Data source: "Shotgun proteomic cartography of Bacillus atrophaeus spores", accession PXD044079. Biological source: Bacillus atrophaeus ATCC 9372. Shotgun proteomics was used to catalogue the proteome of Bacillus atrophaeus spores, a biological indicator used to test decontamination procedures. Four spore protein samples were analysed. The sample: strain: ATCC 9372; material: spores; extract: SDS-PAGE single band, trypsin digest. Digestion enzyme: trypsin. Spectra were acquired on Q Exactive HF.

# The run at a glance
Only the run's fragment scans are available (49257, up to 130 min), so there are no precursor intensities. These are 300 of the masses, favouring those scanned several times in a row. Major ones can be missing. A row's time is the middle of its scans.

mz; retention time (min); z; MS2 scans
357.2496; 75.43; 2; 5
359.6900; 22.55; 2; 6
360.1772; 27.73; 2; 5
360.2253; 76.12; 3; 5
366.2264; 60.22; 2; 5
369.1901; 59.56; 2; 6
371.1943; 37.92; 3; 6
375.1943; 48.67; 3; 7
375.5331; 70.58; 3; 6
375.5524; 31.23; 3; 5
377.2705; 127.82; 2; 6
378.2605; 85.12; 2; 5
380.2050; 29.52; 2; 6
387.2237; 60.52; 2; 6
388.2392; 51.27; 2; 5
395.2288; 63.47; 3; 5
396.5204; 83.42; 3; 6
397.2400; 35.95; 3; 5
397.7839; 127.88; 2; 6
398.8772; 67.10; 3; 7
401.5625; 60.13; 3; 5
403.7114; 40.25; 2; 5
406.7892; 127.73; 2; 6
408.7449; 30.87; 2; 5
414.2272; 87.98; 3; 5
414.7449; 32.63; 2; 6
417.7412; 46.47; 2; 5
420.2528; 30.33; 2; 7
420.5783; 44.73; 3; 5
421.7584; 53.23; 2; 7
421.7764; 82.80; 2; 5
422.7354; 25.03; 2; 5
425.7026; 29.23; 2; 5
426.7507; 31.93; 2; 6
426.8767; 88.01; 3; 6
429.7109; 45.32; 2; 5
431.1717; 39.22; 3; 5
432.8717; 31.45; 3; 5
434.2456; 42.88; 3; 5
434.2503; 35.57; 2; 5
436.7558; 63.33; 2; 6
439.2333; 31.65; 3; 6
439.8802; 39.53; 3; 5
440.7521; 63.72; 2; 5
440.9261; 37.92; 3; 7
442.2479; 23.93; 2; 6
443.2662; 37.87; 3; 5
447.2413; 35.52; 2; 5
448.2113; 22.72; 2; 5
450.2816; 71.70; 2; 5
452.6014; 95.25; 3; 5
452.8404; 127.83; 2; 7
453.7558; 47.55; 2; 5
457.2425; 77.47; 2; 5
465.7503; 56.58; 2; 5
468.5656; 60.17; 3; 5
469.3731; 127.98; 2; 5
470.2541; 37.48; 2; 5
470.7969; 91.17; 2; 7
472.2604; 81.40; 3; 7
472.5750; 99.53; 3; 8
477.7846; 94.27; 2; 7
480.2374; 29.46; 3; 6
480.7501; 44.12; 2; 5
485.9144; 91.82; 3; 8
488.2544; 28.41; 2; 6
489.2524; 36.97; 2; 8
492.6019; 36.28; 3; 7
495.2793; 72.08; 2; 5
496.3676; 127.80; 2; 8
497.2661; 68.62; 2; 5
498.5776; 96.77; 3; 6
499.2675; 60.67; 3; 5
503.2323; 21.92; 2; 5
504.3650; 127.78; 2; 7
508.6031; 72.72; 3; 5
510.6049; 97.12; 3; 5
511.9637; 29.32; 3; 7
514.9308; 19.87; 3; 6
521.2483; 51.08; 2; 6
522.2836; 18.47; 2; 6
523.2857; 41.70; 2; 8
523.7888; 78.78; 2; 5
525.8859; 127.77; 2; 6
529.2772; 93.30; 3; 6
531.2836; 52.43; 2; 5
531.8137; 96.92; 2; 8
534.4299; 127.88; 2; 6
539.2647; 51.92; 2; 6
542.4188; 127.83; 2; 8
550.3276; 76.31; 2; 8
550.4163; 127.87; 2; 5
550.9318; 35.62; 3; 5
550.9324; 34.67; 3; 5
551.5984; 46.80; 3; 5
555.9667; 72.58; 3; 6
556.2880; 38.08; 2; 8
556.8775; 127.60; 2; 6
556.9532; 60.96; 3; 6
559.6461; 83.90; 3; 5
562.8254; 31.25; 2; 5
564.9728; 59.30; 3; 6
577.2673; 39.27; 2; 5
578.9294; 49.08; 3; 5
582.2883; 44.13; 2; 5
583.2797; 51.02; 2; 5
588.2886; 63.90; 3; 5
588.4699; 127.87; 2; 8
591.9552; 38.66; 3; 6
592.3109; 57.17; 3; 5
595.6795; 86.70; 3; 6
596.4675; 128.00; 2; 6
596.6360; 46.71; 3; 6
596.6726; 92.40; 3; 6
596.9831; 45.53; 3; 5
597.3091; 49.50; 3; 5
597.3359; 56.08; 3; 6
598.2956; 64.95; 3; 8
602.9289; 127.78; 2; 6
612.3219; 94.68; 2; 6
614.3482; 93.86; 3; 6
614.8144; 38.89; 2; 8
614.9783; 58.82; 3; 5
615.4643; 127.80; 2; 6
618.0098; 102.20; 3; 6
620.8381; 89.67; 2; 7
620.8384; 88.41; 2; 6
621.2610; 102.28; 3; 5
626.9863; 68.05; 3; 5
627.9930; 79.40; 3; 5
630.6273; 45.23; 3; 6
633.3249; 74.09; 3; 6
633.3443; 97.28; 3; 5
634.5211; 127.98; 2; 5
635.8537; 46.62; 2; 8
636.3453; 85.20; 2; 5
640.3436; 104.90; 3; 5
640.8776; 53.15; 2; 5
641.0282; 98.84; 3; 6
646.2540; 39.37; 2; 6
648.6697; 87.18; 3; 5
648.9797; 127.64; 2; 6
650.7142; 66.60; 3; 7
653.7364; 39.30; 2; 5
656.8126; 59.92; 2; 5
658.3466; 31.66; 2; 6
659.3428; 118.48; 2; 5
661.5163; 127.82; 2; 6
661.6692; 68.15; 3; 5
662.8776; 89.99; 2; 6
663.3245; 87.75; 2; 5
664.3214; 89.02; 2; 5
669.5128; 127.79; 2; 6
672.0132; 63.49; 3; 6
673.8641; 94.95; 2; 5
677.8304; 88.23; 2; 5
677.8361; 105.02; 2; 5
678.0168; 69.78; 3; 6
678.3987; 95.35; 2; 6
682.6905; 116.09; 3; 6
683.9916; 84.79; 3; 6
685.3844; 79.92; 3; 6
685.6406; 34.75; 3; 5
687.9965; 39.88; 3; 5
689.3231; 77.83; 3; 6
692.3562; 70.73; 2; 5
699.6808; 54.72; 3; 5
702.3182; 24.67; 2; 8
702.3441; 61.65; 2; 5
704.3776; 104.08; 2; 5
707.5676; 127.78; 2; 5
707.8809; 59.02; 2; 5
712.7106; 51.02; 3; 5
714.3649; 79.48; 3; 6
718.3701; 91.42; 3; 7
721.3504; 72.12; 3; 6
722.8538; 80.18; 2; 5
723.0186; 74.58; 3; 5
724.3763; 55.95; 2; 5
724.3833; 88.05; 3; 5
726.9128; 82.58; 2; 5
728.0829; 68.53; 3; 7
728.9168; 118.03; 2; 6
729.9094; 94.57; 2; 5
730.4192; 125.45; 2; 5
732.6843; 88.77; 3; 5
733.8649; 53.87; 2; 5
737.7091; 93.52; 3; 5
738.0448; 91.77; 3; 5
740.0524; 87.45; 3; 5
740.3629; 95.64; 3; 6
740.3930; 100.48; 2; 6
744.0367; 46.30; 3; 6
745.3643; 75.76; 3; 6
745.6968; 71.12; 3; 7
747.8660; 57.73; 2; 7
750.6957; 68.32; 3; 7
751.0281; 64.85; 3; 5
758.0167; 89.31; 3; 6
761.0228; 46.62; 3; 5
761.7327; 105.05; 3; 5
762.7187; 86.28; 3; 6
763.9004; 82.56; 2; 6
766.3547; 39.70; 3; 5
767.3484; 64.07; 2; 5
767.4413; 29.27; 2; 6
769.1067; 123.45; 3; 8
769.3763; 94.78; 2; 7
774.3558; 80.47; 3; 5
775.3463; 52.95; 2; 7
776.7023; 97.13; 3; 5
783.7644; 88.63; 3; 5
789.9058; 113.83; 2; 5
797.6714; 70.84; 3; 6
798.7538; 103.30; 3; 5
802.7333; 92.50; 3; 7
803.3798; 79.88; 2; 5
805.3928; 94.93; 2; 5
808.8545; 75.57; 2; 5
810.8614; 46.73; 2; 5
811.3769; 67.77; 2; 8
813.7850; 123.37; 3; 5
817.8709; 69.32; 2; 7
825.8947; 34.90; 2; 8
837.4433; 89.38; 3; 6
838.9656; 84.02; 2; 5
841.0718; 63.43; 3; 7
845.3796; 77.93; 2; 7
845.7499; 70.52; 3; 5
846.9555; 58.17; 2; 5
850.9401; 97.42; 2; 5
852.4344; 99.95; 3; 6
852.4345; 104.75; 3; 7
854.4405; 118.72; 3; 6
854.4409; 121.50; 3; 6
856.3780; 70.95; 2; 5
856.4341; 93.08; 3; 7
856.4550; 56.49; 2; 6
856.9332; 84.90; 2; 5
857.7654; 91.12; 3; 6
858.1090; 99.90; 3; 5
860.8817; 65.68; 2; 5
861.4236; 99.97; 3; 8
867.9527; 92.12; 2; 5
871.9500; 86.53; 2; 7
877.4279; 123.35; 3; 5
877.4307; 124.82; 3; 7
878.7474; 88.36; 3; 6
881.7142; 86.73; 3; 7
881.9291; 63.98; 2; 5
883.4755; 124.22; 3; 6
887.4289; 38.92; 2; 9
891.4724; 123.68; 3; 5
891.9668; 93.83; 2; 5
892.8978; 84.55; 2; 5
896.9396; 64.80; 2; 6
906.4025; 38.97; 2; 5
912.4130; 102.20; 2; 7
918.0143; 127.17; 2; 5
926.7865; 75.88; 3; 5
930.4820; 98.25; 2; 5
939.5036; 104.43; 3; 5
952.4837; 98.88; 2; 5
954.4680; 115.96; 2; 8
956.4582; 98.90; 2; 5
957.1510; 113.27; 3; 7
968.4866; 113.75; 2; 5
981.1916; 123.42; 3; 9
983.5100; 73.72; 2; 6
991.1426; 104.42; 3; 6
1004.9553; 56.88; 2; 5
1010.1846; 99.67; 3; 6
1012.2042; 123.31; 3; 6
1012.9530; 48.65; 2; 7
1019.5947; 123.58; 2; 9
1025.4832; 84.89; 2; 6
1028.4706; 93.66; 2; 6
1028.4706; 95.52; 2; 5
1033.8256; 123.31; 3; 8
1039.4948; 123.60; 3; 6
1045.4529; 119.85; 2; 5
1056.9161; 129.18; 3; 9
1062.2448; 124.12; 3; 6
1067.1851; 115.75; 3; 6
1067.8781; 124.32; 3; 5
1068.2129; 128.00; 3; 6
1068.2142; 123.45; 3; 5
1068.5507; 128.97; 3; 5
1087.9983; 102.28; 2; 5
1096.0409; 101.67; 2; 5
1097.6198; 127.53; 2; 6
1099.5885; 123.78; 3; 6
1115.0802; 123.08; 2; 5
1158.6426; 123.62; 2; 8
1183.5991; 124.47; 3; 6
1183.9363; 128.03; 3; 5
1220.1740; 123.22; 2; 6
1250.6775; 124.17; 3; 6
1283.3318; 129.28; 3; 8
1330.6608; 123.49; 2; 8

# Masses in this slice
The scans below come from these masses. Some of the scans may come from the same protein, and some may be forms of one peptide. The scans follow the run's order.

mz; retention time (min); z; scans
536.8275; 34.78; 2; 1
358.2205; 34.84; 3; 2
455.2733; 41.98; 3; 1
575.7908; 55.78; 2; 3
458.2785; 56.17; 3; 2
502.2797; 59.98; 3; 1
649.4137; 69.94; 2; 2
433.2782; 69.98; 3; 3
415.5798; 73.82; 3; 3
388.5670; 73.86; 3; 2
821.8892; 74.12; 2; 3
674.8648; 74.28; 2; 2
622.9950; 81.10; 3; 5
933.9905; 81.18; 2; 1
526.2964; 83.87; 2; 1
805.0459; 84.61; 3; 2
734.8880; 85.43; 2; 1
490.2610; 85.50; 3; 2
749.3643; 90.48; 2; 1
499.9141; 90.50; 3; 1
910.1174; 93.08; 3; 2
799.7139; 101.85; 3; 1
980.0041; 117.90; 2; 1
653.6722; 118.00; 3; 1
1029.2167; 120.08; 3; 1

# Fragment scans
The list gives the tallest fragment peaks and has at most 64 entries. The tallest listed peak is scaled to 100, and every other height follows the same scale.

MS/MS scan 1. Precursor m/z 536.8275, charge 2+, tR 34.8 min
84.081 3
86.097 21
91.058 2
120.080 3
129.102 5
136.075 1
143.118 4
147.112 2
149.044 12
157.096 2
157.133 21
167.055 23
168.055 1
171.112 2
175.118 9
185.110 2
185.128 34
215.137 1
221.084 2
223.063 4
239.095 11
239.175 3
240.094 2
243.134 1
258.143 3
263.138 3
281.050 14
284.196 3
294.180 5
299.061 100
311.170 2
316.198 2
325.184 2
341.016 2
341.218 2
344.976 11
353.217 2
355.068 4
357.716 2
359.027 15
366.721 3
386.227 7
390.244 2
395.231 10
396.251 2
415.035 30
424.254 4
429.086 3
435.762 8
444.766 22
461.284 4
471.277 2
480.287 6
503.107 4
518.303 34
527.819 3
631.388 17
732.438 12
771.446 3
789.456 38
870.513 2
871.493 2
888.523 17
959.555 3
Proposed peptide: LAVGTIGASKR
Conf.: confident, 99%
Alternatives: none
Protein: FAD dependent acyl-CoA dehydrogenase (BATR1942_14330, A0ABN3ZFG1)
Fragment ions:
mz,ion
84.081,imm. K-NH3
86.097,imm. L/I
129.102,int. VG-CO
143.118,int. AV-CO
157.096,int. VG
157.133,a2
171.112,int. AV
175.118,y1
185.128,b2
215.137,int. TI
258.143,int. VGT
284.196,b3
316.198,y6++
341.218,b4
357.716,y7-H2O++
366.721,y7++
386.227,y8-H2O++
390.244,y3
395.231,y8++
424.254,b5-H2O
435.762,y9-H2O++
444.766,y9++
461.284,y4
471.277,y10-H2O++
480.287,y10++
518.303,y5
527.819,precursor-H2O++
631.388,y6
732.438,y7
771.446,y8-H2O
789.456,y8
870.513,y9-H2O
871.493,y9-NH3
888.523,y9
959.555,y10

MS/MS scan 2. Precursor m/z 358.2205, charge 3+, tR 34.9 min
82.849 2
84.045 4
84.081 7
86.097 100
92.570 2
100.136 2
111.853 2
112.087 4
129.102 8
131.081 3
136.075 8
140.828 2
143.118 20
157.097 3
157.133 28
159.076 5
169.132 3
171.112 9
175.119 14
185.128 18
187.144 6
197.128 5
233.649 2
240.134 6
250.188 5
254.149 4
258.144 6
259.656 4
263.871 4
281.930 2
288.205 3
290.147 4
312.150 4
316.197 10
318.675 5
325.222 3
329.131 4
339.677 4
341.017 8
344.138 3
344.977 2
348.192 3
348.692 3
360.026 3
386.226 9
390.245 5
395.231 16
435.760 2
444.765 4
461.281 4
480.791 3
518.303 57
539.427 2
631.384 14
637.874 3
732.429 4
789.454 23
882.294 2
The same neutral mass as scan 1, at another charge and at about the same time. Recurring here: scan 1's y4, y5, y6, y6++, y7, y8, y8++ and y9++.
Proposed peptide: LAVGTIGASKR
Conf.: confident, 99%
Alternatives: none
Protein: FAD dependent acyl-CoA dehydrogenase (BATR1942_14330, A0ABN3ZFG1)
Fragment ions:
mz,ion
84.081,imm. K-NH3
86.097,imm. L/I
112.087,imm. R-NH3
129.102,int. VG-CO
131.081,int. GT-CO
143.118,int. AV-CO
157.097,int. VG
157.133,a2
159.076,int. GT
171.112,int. AV
175.119,y1
185.128,b2
240.134,int. VGT-H2O
258.144,int. VGT
259.656,y5++
316.197,y6++
386.226,y8-H2O++
390.245,y3
395.231,y8++
435.760,y9-H2O++
444.765,y9++
461.281,y4
518.303,y5
631.384,y6
732.429,y7
789.454,y8

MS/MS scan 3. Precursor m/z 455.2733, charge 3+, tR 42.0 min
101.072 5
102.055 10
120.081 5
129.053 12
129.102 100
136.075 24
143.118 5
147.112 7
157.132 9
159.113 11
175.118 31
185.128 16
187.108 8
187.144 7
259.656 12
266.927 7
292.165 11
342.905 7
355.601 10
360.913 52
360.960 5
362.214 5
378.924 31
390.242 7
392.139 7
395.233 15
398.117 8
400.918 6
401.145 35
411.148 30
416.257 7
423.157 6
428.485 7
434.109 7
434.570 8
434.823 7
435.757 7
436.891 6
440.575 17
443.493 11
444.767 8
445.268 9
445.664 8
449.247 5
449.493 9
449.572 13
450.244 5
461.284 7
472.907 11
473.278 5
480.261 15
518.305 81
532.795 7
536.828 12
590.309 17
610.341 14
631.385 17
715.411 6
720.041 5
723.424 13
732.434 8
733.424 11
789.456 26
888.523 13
Relative to scan 1, this peptide measures about 291.16 Da heavier. The peaks in common include that scan's y4, y5, y6, y7, y8, y8++, y9 and y9++.
Proposed peptide: YKLAVGTIGASKR
Conf.: confident, 99%
Alternatives: none
Protein: FAD dependent acyl-CoA dehydrogenase (BATR1942_14330, A0ABN3ZFG1)
Fragment ions:
mz,ion
136.075,imm. Y
175.118,y1
259.656,y5++
292.165,b2
390.242,y3
395.233,y8++
400.918,y12+++
435.757,y9-H2O++
444.767,y9++
445.268,y9++ iso1
461.284,y4
518.305,y5
536.828,y11++
631.385,y6
715.411,b7-H2O
732.434,y7
733.424,b7
789.456,y8
888.523,y9

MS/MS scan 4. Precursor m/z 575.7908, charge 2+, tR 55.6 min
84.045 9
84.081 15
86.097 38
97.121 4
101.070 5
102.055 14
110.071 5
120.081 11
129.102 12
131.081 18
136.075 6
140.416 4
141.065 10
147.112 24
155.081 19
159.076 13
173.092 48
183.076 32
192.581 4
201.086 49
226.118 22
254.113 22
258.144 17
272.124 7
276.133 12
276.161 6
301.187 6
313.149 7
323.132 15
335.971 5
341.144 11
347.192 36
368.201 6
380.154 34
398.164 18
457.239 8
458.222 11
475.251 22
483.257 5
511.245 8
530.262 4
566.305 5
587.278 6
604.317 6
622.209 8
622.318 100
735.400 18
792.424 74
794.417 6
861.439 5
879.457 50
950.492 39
Proposed peptide: EAASGIFQAEK
Conf.: confident, 99%
Alternatives: none
Protein: FAD dependent acyl-CoA dehydrogenase (BATR1942_14330, A0ABN3ZFG1)
Fragment ions:
mz,ion
84.045,imm. E-H2O
84.081,imm. K-NH3
86.097,imm. L/I
101.070,imm. Q
102.055,a1
120.081,imm. F
129.102,y1-H2O
131.081,int. AS-CO
141.065,int. AS-H2O
147.112,y1
159.076,int. AS
173.092,a2
183.076,b2-H2O
201.086,b2
254.113,b3-H2O
258.144,y2-H2O
272.124,b3
276.133,int. FQ
341.144,b4-H2O
347.192,y3
368.201,y6++
398.164,b5-H2O
457.239,y4-H2O
458.222,y4-NH3
475.251,y4
511.245,b6-H2O
622.318,y5
735.400,y6
792.424,y7
861.439,y8-H2O
879.457,y8
950.492,y9

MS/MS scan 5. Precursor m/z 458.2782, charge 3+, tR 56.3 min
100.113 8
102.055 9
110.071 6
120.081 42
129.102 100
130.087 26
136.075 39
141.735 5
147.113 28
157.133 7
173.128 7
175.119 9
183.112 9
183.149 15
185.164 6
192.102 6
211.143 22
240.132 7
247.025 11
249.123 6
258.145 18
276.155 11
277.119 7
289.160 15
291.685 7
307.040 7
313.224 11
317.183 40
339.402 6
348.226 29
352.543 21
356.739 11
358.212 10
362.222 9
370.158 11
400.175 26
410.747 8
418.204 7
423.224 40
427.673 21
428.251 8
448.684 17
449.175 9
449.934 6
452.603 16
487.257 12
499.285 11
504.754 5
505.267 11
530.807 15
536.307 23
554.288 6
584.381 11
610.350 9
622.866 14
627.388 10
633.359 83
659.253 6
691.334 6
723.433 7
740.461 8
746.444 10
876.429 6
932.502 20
Proposed peptide: KAIKGELPLFEK
Conf.: confident, 99%
Alternatives: none
Protein: FAD dependent acyl-CoA dehydrogenase (BATR1942_14330, A0ABN3ZFG1)
Fragment ions:
mz,ion
102.055,imm. E
120.081,imm. F
129.102,y1-H2O
130.087,y1-NH3
147.113,y1
183.112,b2-NH3
183.149,int. LP-CO
211.143,int. LP
249.123,int. FE-CO
258.145,y2-H2O
276.155,y2
277.119,int. FE
313.224,b3
317.183,y5++
358.212,int. PLF
362.222,b7-NH3++
410.747,b8-NH3++
423.224,y3
428.251,int. IKGE
452.603,precursor-NH3+++
487.257,int. PLFE
530.807,y9++
536.307,y4
610.350,b6-NH3
622.866,y11++
627.388,b6
633.359,y5
723.433,b7-NH3
740.461,b7
746.444,y6
932.502,y8

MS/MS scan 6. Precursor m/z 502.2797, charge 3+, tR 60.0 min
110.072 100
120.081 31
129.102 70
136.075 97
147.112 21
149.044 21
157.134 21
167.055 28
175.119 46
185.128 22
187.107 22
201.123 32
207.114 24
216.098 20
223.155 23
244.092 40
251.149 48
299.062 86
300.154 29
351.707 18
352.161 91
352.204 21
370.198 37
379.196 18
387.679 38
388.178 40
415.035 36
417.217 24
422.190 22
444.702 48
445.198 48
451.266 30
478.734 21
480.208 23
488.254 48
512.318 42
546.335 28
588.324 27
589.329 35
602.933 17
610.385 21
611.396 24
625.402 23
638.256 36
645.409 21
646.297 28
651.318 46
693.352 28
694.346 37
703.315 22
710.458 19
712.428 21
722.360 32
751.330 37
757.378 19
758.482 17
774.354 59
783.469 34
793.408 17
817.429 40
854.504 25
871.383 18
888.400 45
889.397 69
Proposed peptide: RIIELSAAYANQR
Conf.: confident, 99%
Alternatives: none
Protein: FAD dependent acyl-CoA dehydrogenase (BATR1942_14330, A0ABN3ZFG1)
Fragment ions:
mz,ion
136.075,imm. Y
175.119,y1
417.217,y3
488.254,y4
512.318,b4
625.402,b5
651.318,y5
712.428,b6
722.360,y6
783.469,b7
854.504,b8

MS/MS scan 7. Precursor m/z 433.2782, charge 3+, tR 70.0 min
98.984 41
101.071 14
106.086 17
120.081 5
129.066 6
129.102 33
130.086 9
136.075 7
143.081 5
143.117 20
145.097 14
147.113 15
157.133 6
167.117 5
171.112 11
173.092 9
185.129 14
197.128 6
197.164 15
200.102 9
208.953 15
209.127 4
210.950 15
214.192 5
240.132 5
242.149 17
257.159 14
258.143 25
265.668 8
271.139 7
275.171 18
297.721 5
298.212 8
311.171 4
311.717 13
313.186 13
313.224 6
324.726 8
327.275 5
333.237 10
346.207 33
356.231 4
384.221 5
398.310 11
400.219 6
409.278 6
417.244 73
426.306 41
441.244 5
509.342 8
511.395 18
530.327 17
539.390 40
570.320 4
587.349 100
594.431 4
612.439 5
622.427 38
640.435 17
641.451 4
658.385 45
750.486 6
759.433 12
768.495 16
Proposed peptide: KIALLTAGLAAQK
Conf.: confident, 99%
Alternatives: none
Protein: FAD dependent acyl-CoA dehydrogenase (BATR1942_14330, A0ABN3ZFG1)
Fragment ions:
mz,ion
101.071,imm. Q
129.066,int. AG
129.102,y1-H2O
130.086,y1-NH3
143.081,int. AA
143.117,int. GL-CO
145.097,int. TA-CO
147.113,y1
157.133,int. IA-CO
171.112,int. GL
173.092,int. TA
185.129,int. IA
200.102,int. AQ
209.127,y4++
214.192,a2
242.149,int. AGL
257.159,y2-H2O
258.143,y2-NH3
265.668,y5++
271.139,int. AAQ
275.171,y2
298.212,int. IAL
311.717,b6-H2O++
313.186,int. AGLA
313.224,b3
346.207,y3
384.221,int. LAAQ
398.310,a4
400.219,y4-NH3
409.278,b4-NH3
417.244,y4
426.306,b4
511.395,a5
530.327,y5
539.390,b5
570.320,y6-NH3
587.349,y6
612.439,a6
622.427,b6-H2O
640.435,b6
658.385,y7
750.486,b8-H2O
759.433,y8
768.495,b8

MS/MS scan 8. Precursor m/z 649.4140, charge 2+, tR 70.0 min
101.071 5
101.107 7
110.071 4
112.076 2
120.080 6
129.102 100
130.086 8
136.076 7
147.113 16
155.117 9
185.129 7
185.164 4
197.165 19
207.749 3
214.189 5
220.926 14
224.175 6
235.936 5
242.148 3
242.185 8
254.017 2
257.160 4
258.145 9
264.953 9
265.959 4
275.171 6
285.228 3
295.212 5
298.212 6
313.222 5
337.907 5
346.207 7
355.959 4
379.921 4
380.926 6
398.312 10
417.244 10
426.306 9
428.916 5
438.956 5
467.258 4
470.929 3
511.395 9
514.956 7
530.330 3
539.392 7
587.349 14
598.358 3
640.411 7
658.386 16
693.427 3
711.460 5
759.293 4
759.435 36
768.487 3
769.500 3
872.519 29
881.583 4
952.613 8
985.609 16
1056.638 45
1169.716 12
Same neutral mass as scan 7, at another charge and at about the same time. Recurring here: scan 7's y1, y2, y3, y4, y5, y6, y7 and y8.
Proposed peptide: KIALLTAGLAAQK
Conf.: confident, 99%
Alternatives: none
Protein: FAD dependent acyl-CoA dehydrogenase (BATR1942_14330, A0ABN3ZFG1)
Fragment ions:
mz,ion
101.071,imm. Q
101.107,a1
129.102,y1-H2O
130.086,y1-NH3
147.113,y1
185.129,int. IA
214.189,a2
224.175,b2-H2O
242.148,int. AGL
242.185,b2
257.160,y2-H2O
258.145,y2-NH3
275.171,y2
285.228,a3
295.212,b3-H2O
298.212,int. IAL
313.222,b3
346.207,y3
398.312,a4
417.244,y4
426.306,b4
511.395,a5
530.330,y5
539.392,b5
587.349,y6
640.411,precursor-H2O++
658.386,y7
759.435,y8
768.487,b8
872.519,y9
881.583,b9
952.613,b10
985.609,y10
1056.638,y11
1169.716,y12

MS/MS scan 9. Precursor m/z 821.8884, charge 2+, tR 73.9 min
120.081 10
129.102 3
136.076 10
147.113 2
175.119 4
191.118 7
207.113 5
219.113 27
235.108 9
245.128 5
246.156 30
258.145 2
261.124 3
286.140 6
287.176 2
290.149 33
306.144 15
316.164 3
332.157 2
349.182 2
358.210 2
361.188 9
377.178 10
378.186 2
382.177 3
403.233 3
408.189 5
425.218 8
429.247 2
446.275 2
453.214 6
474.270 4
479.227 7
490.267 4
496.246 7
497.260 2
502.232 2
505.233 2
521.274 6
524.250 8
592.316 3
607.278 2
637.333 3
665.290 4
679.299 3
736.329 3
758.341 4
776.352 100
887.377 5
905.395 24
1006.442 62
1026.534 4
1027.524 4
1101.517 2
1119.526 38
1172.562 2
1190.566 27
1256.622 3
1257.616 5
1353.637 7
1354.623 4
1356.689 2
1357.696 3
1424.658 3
Proposed peptide: FAAYALTEPSSGSDAR
Conf.: confident, 99%
Alternatives: none
Protein: FAD dependent acyl-CoA dehydrogenase (BATR1942_14330, A0ABN3ZFG1)
Fragment ions:
mz,ion
120.081,imm. F
136.076,imm. Y
175.119,y1
191.118,a2
207.113,int. AY-CO
219.113,b2
235.108,int. AY
246.156,y2
290.149,b3
306.144,int. AAY
377.178,int. AAYA
425.218,a4
453.214,b4
505.233,y5
524.250,b5
637.333,b6
679.299,y7
758.341,y8-H2O
776.352,y8
887.377,y9-H2O
905.395,y9
1006.442,y10
1101.517,y11-H2O
1119.526,y11
1172.562,y12-H2O
1190.566,y12
1353.637,y13
1424.658,y14

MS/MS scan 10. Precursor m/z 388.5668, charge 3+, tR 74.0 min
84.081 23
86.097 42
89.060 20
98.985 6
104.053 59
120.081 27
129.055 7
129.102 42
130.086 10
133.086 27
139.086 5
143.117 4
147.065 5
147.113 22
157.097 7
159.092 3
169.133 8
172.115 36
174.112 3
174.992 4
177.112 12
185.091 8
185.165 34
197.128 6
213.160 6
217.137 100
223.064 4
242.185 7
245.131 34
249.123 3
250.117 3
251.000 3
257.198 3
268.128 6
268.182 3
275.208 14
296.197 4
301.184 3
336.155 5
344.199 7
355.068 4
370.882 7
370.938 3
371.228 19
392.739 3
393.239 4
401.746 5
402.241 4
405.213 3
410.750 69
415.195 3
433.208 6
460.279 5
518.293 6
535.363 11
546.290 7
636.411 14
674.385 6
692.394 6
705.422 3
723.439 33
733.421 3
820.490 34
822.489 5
Proposed peptide: MIVPSTFLKK
Conf.: confident, 99%
Alternatives: none
Protein: FAD dependent acyl-CoA dehydrogenase (BATR1942_14330, A0ABN3ZFG1)
Fragment ions:
mz,ion
84.081,imm. K-NH3
86.097,imm. L/I
104.053,imm. M
120.081,imm. F
129.102,y1-H2O
130.086,y1-NH3
147.113,y1
157.097,int. PS-CO
169.133,int. VP-CO
185.091,int. PS
185.165,int. IV-CO
197.128,int. VP
213.160,int. IV
217.137,a2
242.185,int. LK
245.131,b2
249.123,int. TF
257.198,y2-H2O
268.182,y4++
275.208,y2
336.155,int. STF
344.199,b3
401.746,y7-H2O++
410.750,y7++
433.208,int. PSTF
460.279,y8++
535.363,y4
546.290,int. PSTFL
636.411,y5
674.385,int. PSTFLK
705.422,y6-H2O
723.439,y6
820.490,y7

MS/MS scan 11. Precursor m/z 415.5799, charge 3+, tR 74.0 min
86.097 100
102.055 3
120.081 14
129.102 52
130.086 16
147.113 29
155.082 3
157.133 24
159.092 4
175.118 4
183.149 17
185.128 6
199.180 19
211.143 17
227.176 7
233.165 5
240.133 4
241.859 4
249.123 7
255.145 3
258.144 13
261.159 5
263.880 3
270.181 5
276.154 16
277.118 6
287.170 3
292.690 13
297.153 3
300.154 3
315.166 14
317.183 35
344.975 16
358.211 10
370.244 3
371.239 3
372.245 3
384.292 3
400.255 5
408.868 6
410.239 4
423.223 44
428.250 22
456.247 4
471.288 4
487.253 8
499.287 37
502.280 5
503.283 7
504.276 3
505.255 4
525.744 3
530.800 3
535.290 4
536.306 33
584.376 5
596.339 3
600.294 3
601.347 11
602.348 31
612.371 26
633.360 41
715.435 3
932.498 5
Relative to scan 5, this peptide measures about 128.09 Da lighter. Recurring here: scan 5's y1, y2, y3, y4, y5, y5++, y8 and y9++. Moved by the same mass: scan 5's b3 to 185.128 (b2 here), b6 to 499.287 (b5 here), b7 to 612.371 (b6 here).
Proposed peptide: AIKGELPLFEK
Conf.: confident, 99%
Alternatives: none
Protein: FAD dependent acyl-CoA dehydrogenase (BATR1942_14330, A0ABN3ZFG1)
Fragment ions:
mz,ion
86.097,imm. L/I
102.055,imm. E
120.081,imm. F
129.102,y1-H2O
130.086,y1-NH3
147.113,y1
157.133,a2
183.149,int. LP-CO
185.128,b2
211.143,int. LP
233.165,int. LF-CO
249.123,int. FE-CO
258.144,y2-H2O
261.159,int. LF
276.154,y2
277.118,int. FE
297.153,int. KGE-H2O
300.154,int. GEL
315.166,int. KGE
317.183,y5++
358.211,int. PLF
370.244,b4
423.223,y3
428.250,int. IKGE
471.288,a5
487.253,int. PLFE
499.287,b5
530.800,y9++
536.306,y4
584.376,a6
612.371,b6
633.360,y5
932.498,y8

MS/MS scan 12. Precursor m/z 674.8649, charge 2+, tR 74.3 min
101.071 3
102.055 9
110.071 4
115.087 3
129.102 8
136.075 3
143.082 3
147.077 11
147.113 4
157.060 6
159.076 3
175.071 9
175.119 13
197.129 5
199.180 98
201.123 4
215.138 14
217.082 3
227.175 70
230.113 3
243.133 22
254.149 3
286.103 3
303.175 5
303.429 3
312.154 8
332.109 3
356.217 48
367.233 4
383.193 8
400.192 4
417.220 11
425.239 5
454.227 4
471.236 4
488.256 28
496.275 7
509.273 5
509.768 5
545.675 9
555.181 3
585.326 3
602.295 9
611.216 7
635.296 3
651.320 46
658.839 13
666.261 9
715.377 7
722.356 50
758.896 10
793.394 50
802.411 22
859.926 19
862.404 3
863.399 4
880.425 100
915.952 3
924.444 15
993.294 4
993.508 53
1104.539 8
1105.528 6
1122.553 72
Relative to scan 6, this peptide measures about 156.10 Da lighter. Shared peaks include that scan's y1, y3, y4, y5 and y6. Shifted by that mass: scan 6's b4 to 356.217 (b3 here).
Proposed peptide: IIELSAAYANQR
Conf.: confident, 99%
Alternatives: none
Protein: FAD dependent acyl-CoA dehydrogenase (BATR1942_14330, A0ABN3ZFG1)
Fragment ions:
mz,ion
101.071,imm. Q
102.055,imm. E
115.087,int. AA-CO
136.075,imm. Y
143.082,int. AA
159.076,int. SA
175.119,y1
199.180,a2
201.123,int. LS
215.138,int. IE-CO
227.175,b2
230.113,int. SAA
243.133,int. IE
303.175,y2
356.217,b3
400.192,y3-NH3
417.220,y3
488.256,y4
651.320,y5
722.356,y6
793.394,y7
863.399,y8-NH3
880.425,y8
993.508,y9
1104.539,y10-H2O
1105.528,y10-NH3
1122.553,y10

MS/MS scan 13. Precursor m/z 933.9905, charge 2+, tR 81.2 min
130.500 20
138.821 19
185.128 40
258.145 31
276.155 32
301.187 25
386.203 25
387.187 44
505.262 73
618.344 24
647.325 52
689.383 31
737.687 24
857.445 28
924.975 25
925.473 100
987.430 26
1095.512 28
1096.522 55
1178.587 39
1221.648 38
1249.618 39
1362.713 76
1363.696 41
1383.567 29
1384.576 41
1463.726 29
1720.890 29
Proposed peptide: RQFNTPISSFALTQEK
Conf.: fairly confident, 90%
Alternatives: none
Protein: FAD dependent acyl-CoA dehydrogenase (BATR1942_14330, A0ABN3ZFG1)
Fragment ions:
mz,ion
185.128,int. AL
258.145,y2-H2O
276.155,y2
386.203,y3-H2O
387.187,y3-NH3
505.262,y4
618.344,y5
647.325,b5
689.383,y6
924.975,precursor-H2O++
925.473,precursor-NH3++
1178.587,b10
1249.618,b11
1362.713,b12
1720.890,b15

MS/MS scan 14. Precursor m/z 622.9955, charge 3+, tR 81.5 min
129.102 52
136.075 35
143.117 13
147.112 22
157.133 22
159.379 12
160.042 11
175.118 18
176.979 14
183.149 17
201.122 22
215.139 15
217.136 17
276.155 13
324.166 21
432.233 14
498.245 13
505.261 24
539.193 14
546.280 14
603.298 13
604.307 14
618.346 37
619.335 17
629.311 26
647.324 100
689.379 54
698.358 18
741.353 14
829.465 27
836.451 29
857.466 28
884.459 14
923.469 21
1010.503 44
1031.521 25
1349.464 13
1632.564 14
The same neutral mass as scan 13, in a different charge state and at about the same time. Shared peaks include scan 13's b5, y2, y4, y5 and y6.
Proposed peptide: RQFNTPISSFALTQEK
Conf.: confident, 99%
Alternatives: none
Protein: FAD dependent acyl-CoA dehydrogenase (BATR1942_14330, A0ABN3ZFG1)
Fragment ions:
mz,ion
129.102,y1-H2O
147.112,y1
201.122,int. IS
215.139,int. LT
276.155,y2
324.166,b5++
432.233,b3
505.261,y4
546.280,b4
618.346,y5
629.311,b5-H2O
647.324,b5
689.379,y6
829.465,a7
836.451,y7
857.466,b7
923.469,y8
1010.503,y9
1031.521,b9

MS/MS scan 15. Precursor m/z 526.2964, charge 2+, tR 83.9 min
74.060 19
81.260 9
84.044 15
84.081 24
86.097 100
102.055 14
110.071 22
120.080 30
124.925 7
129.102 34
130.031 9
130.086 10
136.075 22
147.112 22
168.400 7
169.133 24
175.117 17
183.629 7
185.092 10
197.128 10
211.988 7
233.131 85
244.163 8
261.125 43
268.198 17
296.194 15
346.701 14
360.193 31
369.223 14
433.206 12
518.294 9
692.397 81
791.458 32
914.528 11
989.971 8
Proposed peptide: M[+15.9949]IVPSTFLK
Conf.: fairly confident, 90%
Alternatives: none
Protein: FAD dependent acyl-CoA dehydrogenase (BATR1942_14330, A0ABN3ZFG1)
Fragment ions:
mz,ion
74.060,imm. T
84.081,imm. K-NH3
86.097,imm. L/I
120.080,imm. F
129.102,y1-H2O
130.086,y1-NH3
147.112,y1
185.092,int. PS
197.128,b2-CH4SO
233.131,a2
261.125,b2
296.194,b3-CH4SO
346.701,y6++
360.193,b3
433.206,int. PSTF
692.397,y6
791.458,y7

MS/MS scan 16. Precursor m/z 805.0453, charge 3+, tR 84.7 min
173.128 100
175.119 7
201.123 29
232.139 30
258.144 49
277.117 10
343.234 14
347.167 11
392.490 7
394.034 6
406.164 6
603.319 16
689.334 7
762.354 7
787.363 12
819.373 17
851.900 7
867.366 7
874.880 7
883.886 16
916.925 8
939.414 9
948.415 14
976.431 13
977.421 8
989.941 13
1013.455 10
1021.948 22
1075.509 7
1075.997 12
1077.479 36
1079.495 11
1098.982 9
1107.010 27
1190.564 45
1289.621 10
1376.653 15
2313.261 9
Proposed peptide: TVGLFEENM[+15.9949]SVLTEEDQKDGR
Conf.: confident, 99%
Alternatives: none
Protein: FAD dependent acyl-CoA dehydrogenase (BATR1942_14330, A0ABN3ZFG1)
Fragment ions:
mz,ion
173.128,a2
175.119,y1
201.123,b2
232.139,y2
258.144,b3
277.117,int. FE
347.167,y3
603.319,y5
762.354,y13++
819.373,y14++
851.900,y15-CH4SO++
883.886,y15++
939.414,y16-H2O++
948.415,y16++
976.431,y8
1021.948,y17++
1077.479,y9
1107.010,y19++
1190.564,y10
1289.621,y11
1376.653,y12

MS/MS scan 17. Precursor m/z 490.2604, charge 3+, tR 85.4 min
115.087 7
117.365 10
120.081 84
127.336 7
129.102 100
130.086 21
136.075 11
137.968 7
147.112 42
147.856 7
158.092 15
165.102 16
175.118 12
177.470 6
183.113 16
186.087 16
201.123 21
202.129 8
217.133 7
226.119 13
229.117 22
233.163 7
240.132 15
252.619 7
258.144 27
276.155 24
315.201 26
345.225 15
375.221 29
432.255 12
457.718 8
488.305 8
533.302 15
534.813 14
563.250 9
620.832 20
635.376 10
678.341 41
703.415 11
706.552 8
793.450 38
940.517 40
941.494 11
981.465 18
Proposed peptide: IDGDKFSAFIVEK
Conf.: confident, 99%
Alternatives: none
Protein: FAD dependent acyl-CoA dehydrogenase (BATR1942_14330, A0ABN3ZFG1)
Fragment ions:
mz,ion
120.081,imm. F
129.102,y1-H2O
130.086,y1-NH3
147.112,y1
201.123,a2
229.117,b2
258.144,a3
276.155,y2
375.221,y3
488.305,y4
534.813,y9++
620.832,y11++
635.376,y5
678.341,y12++
793.450,y7
940.517,y8
981.465,b9

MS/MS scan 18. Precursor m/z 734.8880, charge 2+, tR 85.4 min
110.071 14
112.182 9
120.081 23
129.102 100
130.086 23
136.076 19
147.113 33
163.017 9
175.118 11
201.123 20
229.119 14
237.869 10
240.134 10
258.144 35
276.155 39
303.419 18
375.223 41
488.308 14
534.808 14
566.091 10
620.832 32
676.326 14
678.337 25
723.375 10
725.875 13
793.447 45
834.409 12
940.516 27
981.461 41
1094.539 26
The same neutral mass as scan 17, at another charge and at about the same time. Shared peaks include scan 17's y2, y3, y4, y7, y8, y9++, y11++ and y12++.
Proposed peptide: IDGDKFSAFIVEK
Conf.: confident, 99%
Alternatives: none
Protein: FAD dependent acyl-CoA dehydrogenase (BATR1942_14330, A0ABN3ZFG1)
Fragment ions:
mz,ion
120.081,imm. F
129.102,y1-H2O
130.086,y1-NH3
147.113,y1
201.123,a2
229.119,b2
258.144,a3
276.155,y2
375.223,y3
488.308,y4
534.808,y9++
620.832,y11++
676.326,b6
678.337,y12++
725.875,precursor-H2O++
793.447,y7
834.409,b8
940.516,y8
981.461,b9
1094.539,b10

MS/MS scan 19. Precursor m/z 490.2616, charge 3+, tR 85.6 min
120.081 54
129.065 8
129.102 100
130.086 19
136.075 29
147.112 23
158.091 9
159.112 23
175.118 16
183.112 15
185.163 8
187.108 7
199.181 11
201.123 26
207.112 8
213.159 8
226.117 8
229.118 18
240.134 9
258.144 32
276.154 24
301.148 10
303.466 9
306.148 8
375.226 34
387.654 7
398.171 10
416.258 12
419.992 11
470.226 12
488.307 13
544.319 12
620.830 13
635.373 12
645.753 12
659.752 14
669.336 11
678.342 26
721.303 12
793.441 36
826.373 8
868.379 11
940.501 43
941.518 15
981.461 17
The same neutral mass as scan 18, in a different charge state and at about the same time. Recurring here: scan 18's y1, y2, y3, y4, y7, y8, y11++ and y12++.
Proposed peptide: IDGDKFSAFIVEK
Conf.: confident, 99%
Alternatives: none
Protein: FAD dependent acyl-CoA dehydrogenase (BATR1942_14330, A0ABN3ZFG1)
Fragment ions:
mz,ion
120.081,imm. F
129.102,y1-H2O
130.086,y1-NH3
147.112,y1
185.163,int. IV-CO
201.123,a2
213.159,int. IV
229.118,b2
258.144,a3
276.154,y2
301.148,int. GDK
375.226,y3
488.307,y4
620.830,y11++
635.373,y5
669.336,y12-H2O++
678.342,y12++
793.441,y7
940.501,y8
981.461,b9

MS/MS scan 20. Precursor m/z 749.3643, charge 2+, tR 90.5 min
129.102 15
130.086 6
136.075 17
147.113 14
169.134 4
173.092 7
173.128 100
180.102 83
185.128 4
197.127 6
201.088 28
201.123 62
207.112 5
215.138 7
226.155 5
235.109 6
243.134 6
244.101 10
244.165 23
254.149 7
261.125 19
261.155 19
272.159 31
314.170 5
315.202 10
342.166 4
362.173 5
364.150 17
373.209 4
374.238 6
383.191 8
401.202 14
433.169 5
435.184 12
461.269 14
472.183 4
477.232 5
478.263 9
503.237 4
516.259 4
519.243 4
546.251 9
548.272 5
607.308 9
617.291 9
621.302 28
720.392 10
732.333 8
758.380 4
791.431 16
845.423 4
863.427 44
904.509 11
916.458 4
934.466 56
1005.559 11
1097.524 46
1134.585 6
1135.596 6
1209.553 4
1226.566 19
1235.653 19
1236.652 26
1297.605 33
Proposed peptide: SIAEYAIEC[+57.0215]SLNK
Conf.: confident, 99%
Alternatives: none
Protein: FAD dependent acyl-CoA dehydrogenase (BATR1942_14330, A0ABN3ZFG1)
Fragment ions:
mz,ion
129.102,y1-H2O
130.086,y1-NH3
136.075,imm. Y
147.113,y1
173.092,int. AE-CO
173.128,a2
185.128,int. IA
201.088,int. AE
201.123,b2
207.112,int. YA-CO
215.138,int. IE-CO
235.109,int. YA
243.134,int. IE
244.165,a3
254.149,b3-H2O
261.155,y2
272.159,b3
314.170,int. IAE
364.150,int. AEY
373.209,a4
374.238,y3
383.191,b4-H2O
401.202,b4
435.184,int. AEYA
461.269,y4
477.232,int. IAEY
546.251,b5-H2O
617.291,b6-H2O
621.302,y5
732.333,y6-H2O
845.423,y7-H2O
863.427,y7
916.458,y8-H2O
934.466,y8
1097.524,y9
1209.553,y10-NH3
1226.566,y10
1297.605,y11
Apparently also in the isolation window: LM[+15.9949]TETLALEYAPK, charge 2, m/z 748.39; its peaks: b2 261.125, y3 315.202, b3 362.173, y4 478.263, y5 607.308, y6 720.392, y7 791.431, y8 904.509, y9 1005.559, y11 1235.653

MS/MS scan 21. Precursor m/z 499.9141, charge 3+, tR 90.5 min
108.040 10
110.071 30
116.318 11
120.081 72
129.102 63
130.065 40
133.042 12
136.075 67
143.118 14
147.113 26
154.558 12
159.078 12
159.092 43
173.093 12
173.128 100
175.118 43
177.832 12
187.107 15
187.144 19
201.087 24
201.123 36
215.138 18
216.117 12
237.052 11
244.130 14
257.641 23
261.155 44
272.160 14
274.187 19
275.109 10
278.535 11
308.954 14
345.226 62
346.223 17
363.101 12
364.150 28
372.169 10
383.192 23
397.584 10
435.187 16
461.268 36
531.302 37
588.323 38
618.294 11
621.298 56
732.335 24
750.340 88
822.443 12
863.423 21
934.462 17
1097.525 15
Same neutral mass as scan 20, at another charge and at about the same time. Shared peaks include scan 20's b3, y1, y2, y4, y5, y7, y8 and y9.
Proposed peptide: SIAEYAIEC[+57.0215]SLNK
Conf.: confident, 99%
Alternatives: none
Protein: FAD dependent acyl-CoA dehydrogenase (BATR1942_14330, A0ABN3ZFG1)
Fragment ions:
mz,ion
129.102,y1-H2O
133.042,imm. C(cam)
136.075,imm. Y
147.113,y1
173.093,int. AE-CO
173.128,a2
201.087,int. AE
201.123,b2
244.130,y2-NH3
261.155,y2
272.160,b3
364.150,int. AEY
383.192,b4-H2O
435.187,int. AEYA
461.268,y4
621.298,y5
732.335,y6-H2O
750.340,y6
863.423,y7
934.462,y8
1097.525,y9

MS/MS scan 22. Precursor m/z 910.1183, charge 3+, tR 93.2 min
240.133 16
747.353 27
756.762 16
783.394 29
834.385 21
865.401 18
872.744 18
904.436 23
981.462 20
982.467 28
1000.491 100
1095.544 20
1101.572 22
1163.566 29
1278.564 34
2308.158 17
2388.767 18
Proposed peptide: IDGDKFSAFIVEKDYPGVSTGPEEK
Conf.: fairly confident, 90%
Alternatives: none
Protein: FAD dependent acyl-CoA dehydrogenase (BATR1942_14330, A0ABN3ZFG1)
Fragment ions:
mz,ion
747.353,y7
783.394,b14++
834.385,b8
904.436,precursor-NH3+++
981.462,b9
982.467,y10-H2O
1000.491,y10
1163.566,y11
1278.564,y12

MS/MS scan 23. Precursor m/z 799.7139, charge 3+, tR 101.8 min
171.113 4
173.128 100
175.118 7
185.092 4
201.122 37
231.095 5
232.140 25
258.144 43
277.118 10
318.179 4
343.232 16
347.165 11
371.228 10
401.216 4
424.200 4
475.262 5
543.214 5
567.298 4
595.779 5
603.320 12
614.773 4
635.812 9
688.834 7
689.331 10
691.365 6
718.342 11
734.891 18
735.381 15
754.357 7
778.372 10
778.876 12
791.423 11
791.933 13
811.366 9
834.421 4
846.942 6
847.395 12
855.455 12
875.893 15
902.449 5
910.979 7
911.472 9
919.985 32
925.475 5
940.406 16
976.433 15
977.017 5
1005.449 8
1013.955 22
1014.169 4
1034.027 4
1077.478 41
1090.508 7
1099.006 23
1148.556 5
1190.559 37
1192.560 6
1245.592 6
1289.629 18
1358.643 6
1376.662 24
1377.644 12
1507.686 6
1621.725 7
Relative to scan 16, the neutral mass is about 15.99 Da lighter. Shared peaks include that scan's y2, y3, y5, y8, y9, y10, y11 and y12. Moved by the same mass, divided by the ion's charge: that scan's y13++ to 754.357, y14++ to 811.366, y15++ to 875.893, y16++ to 940.406, y17++ to 1013.955.
Proposed peptide: TVGLFEENMSVLTEEDQKDGR
Conf.: confident, 99%
Alternatives: none
Protein: FAD dependent acyl-CoA dehydrogenase (BATR1942_14330, A0ABN3ZFG1)
Fragment ions:
mz,ion
171.113,int. GL
173.128,a2
175.118,y1
201.122,b2
231.095,int. TE
232.140,y2
258.144,b3
277.118,int. FE
318.179,int. GLF
343.232,a4
347.165,y3
371.228,b4
424.200,y7++
475.262,y4
595.779,y10++
603.320,y5
688.834,y12++
689.331,y12++ iso1
718.342,y6
754.357,y13++
811.366,y14++
847.395,y7
875.893,y15++
940.406,y16++
976.433,y8
1005.449,y17-NH3++
1013.955,y17++
1077.478,y9
1090.508,b10-H2O
1099.006,y19++
1148.556,y20++
1190.559,y10
1289.629,y11
1358.643,y12-H2O
1376.662,y12
1507.686,y13
1621.725,y14

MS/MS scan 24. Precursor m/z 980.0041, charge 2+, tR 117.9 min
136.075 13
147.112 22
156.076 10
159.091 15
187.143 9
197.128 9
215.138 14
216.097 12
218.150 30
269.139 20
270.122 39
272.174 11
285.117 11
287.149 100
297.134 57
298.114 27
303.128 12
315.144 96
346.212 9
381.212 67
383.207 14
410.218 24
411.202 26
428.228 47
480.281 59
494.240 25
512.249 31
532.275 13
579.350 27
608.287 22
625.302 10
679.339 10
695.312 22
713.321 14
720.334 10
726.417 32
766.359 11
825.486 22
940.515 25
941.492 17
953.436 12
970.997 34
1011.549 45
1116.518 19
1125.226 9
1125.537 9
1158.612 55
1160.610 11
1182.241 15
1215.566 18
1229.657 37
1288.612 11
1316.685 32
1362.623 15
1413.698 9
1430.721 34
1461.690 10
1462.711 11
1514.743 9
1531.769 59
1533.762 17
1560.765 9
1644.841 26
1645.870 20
Proposed peptide: QWITNSAFADVFVVYAK
Conf.: confident, 99%
Alternatives: none
Protein: FAD dependent acyl-CoA dehydrogenase (BATR1942_14330, A0ABN3ZFG1)
Fragment ions:
mz,ion
136.075,imm. Y
147.112,y1
159.091,imm. W
187.143,int. IT-CO
197.128,int. IT-H2O
215.138,int. IT
216.097,int. TN
218.150,y2
285.117,int. TNS-H2O
287.149,a2
297.134,b2-H2O
298.114,b2-NH3
303.128,int. TNS
315.144,b2
346.212,int. VFV
381.212,y3
410.218,b3-H2O
411.202,b3-NH3
428.228,b3
480.281,y4
512.249,b4-NH3
579.350,y5
625.302,b5-H2O
713.321,b6-NH3
726.417,y6
825.486,y7
940.515,y8
970.997,precursor-H2O++
1011.549,y9
1116.518,b10-H2O
1158.612,y10
1215.566,b11-H2O
1229.657,y11
1316.685,y12
1413.698,y13-NH3
1430.721,y13
1462.711,b13-NH3
1514.743,y14-NH3
1531.769,y14
1560.765,b14-H2O

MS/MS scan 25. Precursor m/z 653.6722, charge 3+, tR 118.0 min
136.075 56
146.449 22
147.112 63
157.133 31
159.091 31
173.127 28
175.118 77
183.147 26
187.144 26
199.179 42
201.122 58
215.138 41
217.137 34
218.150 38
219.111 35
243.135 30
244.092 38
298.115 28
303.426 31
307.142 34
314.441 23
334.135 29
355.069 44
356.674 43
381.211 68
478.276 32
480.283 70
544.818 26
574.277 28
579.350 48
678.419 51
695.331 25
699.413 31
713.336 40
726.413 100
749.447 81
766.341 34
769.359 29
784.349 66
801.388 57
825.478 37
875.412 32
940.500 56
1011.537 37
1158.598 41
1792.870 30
Same neutral mass as scan 24, at another charge and at about the same time. The peaks in common include that scan's y3, y4, y5, y6, y7, y8, y9 and y10.
Proposed peptide: QWITNSAFADVFVVYAK
Conf.: confident, 99%
Alternatives: none
Protein: FAD dependent acyl-CoA dehydrogenase (BATR1942_14330, A0ABN3ZFG1)
Fragment ions:
mz,ion
136.075,imm. Y
147.112,y1
159.091,imm. W
187.144,int. IT-CO
201.122,y2-NH3
215.138,int. IT
218.150,y2
219.111,int. AF
298.115,b2-NH3
381.211,y3
480.283,y4
579.350,y5
713.336,b6-NH3
726.413,y6
784.349,b7-NH3
801.388,b7
825.478,y7
940.500,y8
1011.537,y9
1158.598,y10

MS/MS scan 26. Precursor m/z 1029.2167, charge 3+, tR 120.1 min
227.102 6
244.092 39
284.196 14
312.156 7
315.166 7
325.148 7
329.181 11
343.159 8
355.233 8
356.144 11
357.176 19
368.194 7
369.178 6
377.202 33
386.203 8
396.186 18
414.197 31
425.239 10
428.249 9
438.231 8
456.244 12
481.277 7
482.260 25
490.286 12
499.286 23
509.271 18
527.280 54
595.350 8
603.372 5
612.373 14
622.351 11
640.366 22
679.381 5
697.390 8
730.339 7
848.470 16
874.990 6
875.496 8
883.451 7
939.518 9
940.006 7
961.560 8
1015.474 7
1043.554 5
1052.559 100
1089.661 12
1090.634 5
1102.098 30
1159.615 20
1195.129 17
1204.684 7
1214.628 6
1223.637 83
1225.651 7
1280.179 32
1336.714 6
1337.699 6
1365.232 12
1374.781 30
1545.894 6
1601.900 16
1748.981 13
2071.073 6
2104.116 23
Proposed peptide: AGDLGLLGADVPEEFGGIGLDKISSALITEK
Conf.: confident, 99%
Alternatives: none
Protein: FAD dependent acyl-CoA dehydrogenase (BATR1942_14330, A0ABN3ZFG1)
Fragment ions:
mz,ion
227.102,int. PE
244.092,b3
284.196,int. LGL
312.156,int. DVP
329.181,a4
343.159,int. GDLG
355.233,int. LLGA
356.144,int. PEE
357.176,b4
377.202,y3
386.203,a5
396.186,b5-H2O
414.197,b5
481.277,y9++
490.286,y4
499.286,a6
509.271,b6-H2O
527.280,b6
603.372,y5
612.373,a7
622.351,b7-H2O
640.366,b7
679.381,b8-H2O
697.390,b8
848.470,y8
874.990,y17++
875.496,y17++ iso1
883.451,b10
939.518,y18++
961.560,y9
1043.554,y20-H2O++
1052.559,y20++
1089.661,y10
1102.098,y21++
1159.615,y22++
1195.129,y23++
1204.684,y11
1214.628,y24-H2O++
1223.637,y24++
1280.179,y25++
1336.714,y26++
1365.232,y27++
1374.781,y13
1601.900,y16
1748.981,y17
2104.116,y20

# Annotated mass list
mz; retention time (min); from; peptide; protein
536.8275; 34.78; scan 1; LAVGTIGASKR; FAD dependent acyl-CoA dehydrogenase (A0ABN3ZFG1)
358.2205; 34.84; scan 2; LAVGTIGASKR; FAD dependent acyl-CoA dehydrogenase (A0ABN3ZFG1)
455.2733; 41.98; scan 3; YKLAVGTIGASKR; FAD dependent acyl-CoA dehydrogenase (A0ABN3ZFG1)
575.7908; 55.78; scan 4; EAASGIFQAEK; FAD dependent acyl-CoA dehydrogenase (A0ABN3ZFG1)
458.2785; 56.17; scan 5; KAIKGELPLFEK; FAD dependent acyl-CoA dehydrogenase (A0ABN3ZFG1)
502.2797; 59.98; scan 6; RIIELSAAYANQR; FAD dependent acyl-CoA dehydrogenase (A0ABN3ZFG1)
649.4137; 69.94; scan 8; KIALLTAGLAAQK; FAD dependent acyl-CoA dehydrogenase (A0ABN3ZFG1)
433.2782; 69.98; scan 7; KIALLTAGLAAQK; FAD dependent acyl-CoA dehydrogenase (A0ABN3ZFG1)
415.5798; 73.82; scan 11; AIKGELPLFEK; FAD dependent acyl-CoA dehydrogenase (A0ABN3ZFG1)
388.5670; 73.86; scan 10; MIVPSTFLKK; FAD dependent acyl-CoA dehydrogenase (A0ABN3ZFG1)
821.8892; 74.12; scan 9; FAAYALTEPSSGSDAR; FAD dependent acyl-CoA dehydrogenase (A0ABN3ZFG1)
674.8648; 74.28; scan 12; IIELSAAYANQR; FAD dependent acyl-CoA dehydrogenase (A0ABN3ZFG1)
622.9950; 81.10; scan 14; RQFNTPISSFALTQEK; FAD dependent acyl-CoA dehydrogenase (A0ABN3ZFG1)
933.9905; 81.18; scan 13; RQFNTPISSFALTQEK; FAD dependent acyl-CoA dehydrogenase (A0ABN3ZFG1)
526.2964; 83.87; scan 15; M[+15.9949]IVPSTFLK; FAD dependent acyl-CoA dehydrogenase (A0ABN3ZFG1)
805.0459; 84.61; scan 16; TVGLFEENM[+15.9949]SVLTEEDQKDGR; FAD dependent acyl-CoA dehydrogenase (A0ABN3ZFG1)
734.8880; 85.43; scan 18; IDGDKFSAFIVEK; FAD dependent acyl-CoA dehydrogenase (A0ABN3ZFG1)
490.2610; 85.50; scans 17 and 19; IDGDKFSAFIVEK; FAD dependent acyl-CoA dehydrogenase (A0ABN3ZFG1)
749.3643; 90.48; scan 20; SIAEYAIEC[+57.0215]SLNK; FAD dependent acyl-CoA dehydrogenase (A0ABN3ZFG1)
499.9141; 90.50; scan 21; SIAEYAIEC[+57.0215]SLNK; FAD dependent acyl-CoA dehydrogenase (A0ABN3ZFG1)
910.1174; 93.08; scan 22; IDGDKFSAFIVEKDYPGVSTGPEEK; FAD dependent acyl-CoA dehydrogenase (A0ABN3ZFG1)
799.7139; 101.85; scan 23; TVGLFEENMSVLTEEDQKDGR; FAD dependent acyl-CoA dehydrogenase (A0ABN3ZFG1)
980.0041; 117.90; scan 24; QWITNSAFADVFVVYAK; FAD dependent acyl-CoA dehydrogenase (A0ABN3ZFG1)
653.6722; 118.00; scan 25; QWITNSAFADVFVVYAK; FAD dependent acyl-CoA dehydrogenase (A0ABN3ZFG1)
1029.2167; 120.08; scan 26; AGDLGLLGADVPEEFGGIGLDKISSALITEK; FAD dependent acyl-CoA dehydrogenase (A0ABN3ZFG1)

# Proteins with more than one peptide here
- Scans 1, 2, 3, 4, 5, 6, 7, 8, 9, 10, 11, 12, 13, 14, 15, 16, 17, 18, 19, 20, 21, 22, 23, 24, 25 and 26: 18 peptides of FAD dependent acyl-CoA dehydrogenase (BATR1942_14330, A0ABN3ZFG1). These scans cover residues 71-101, 145-160, 182-223, 267-307, 325-345, 350-362, 413-433, 466-478 and 581-591 of its 594 residues.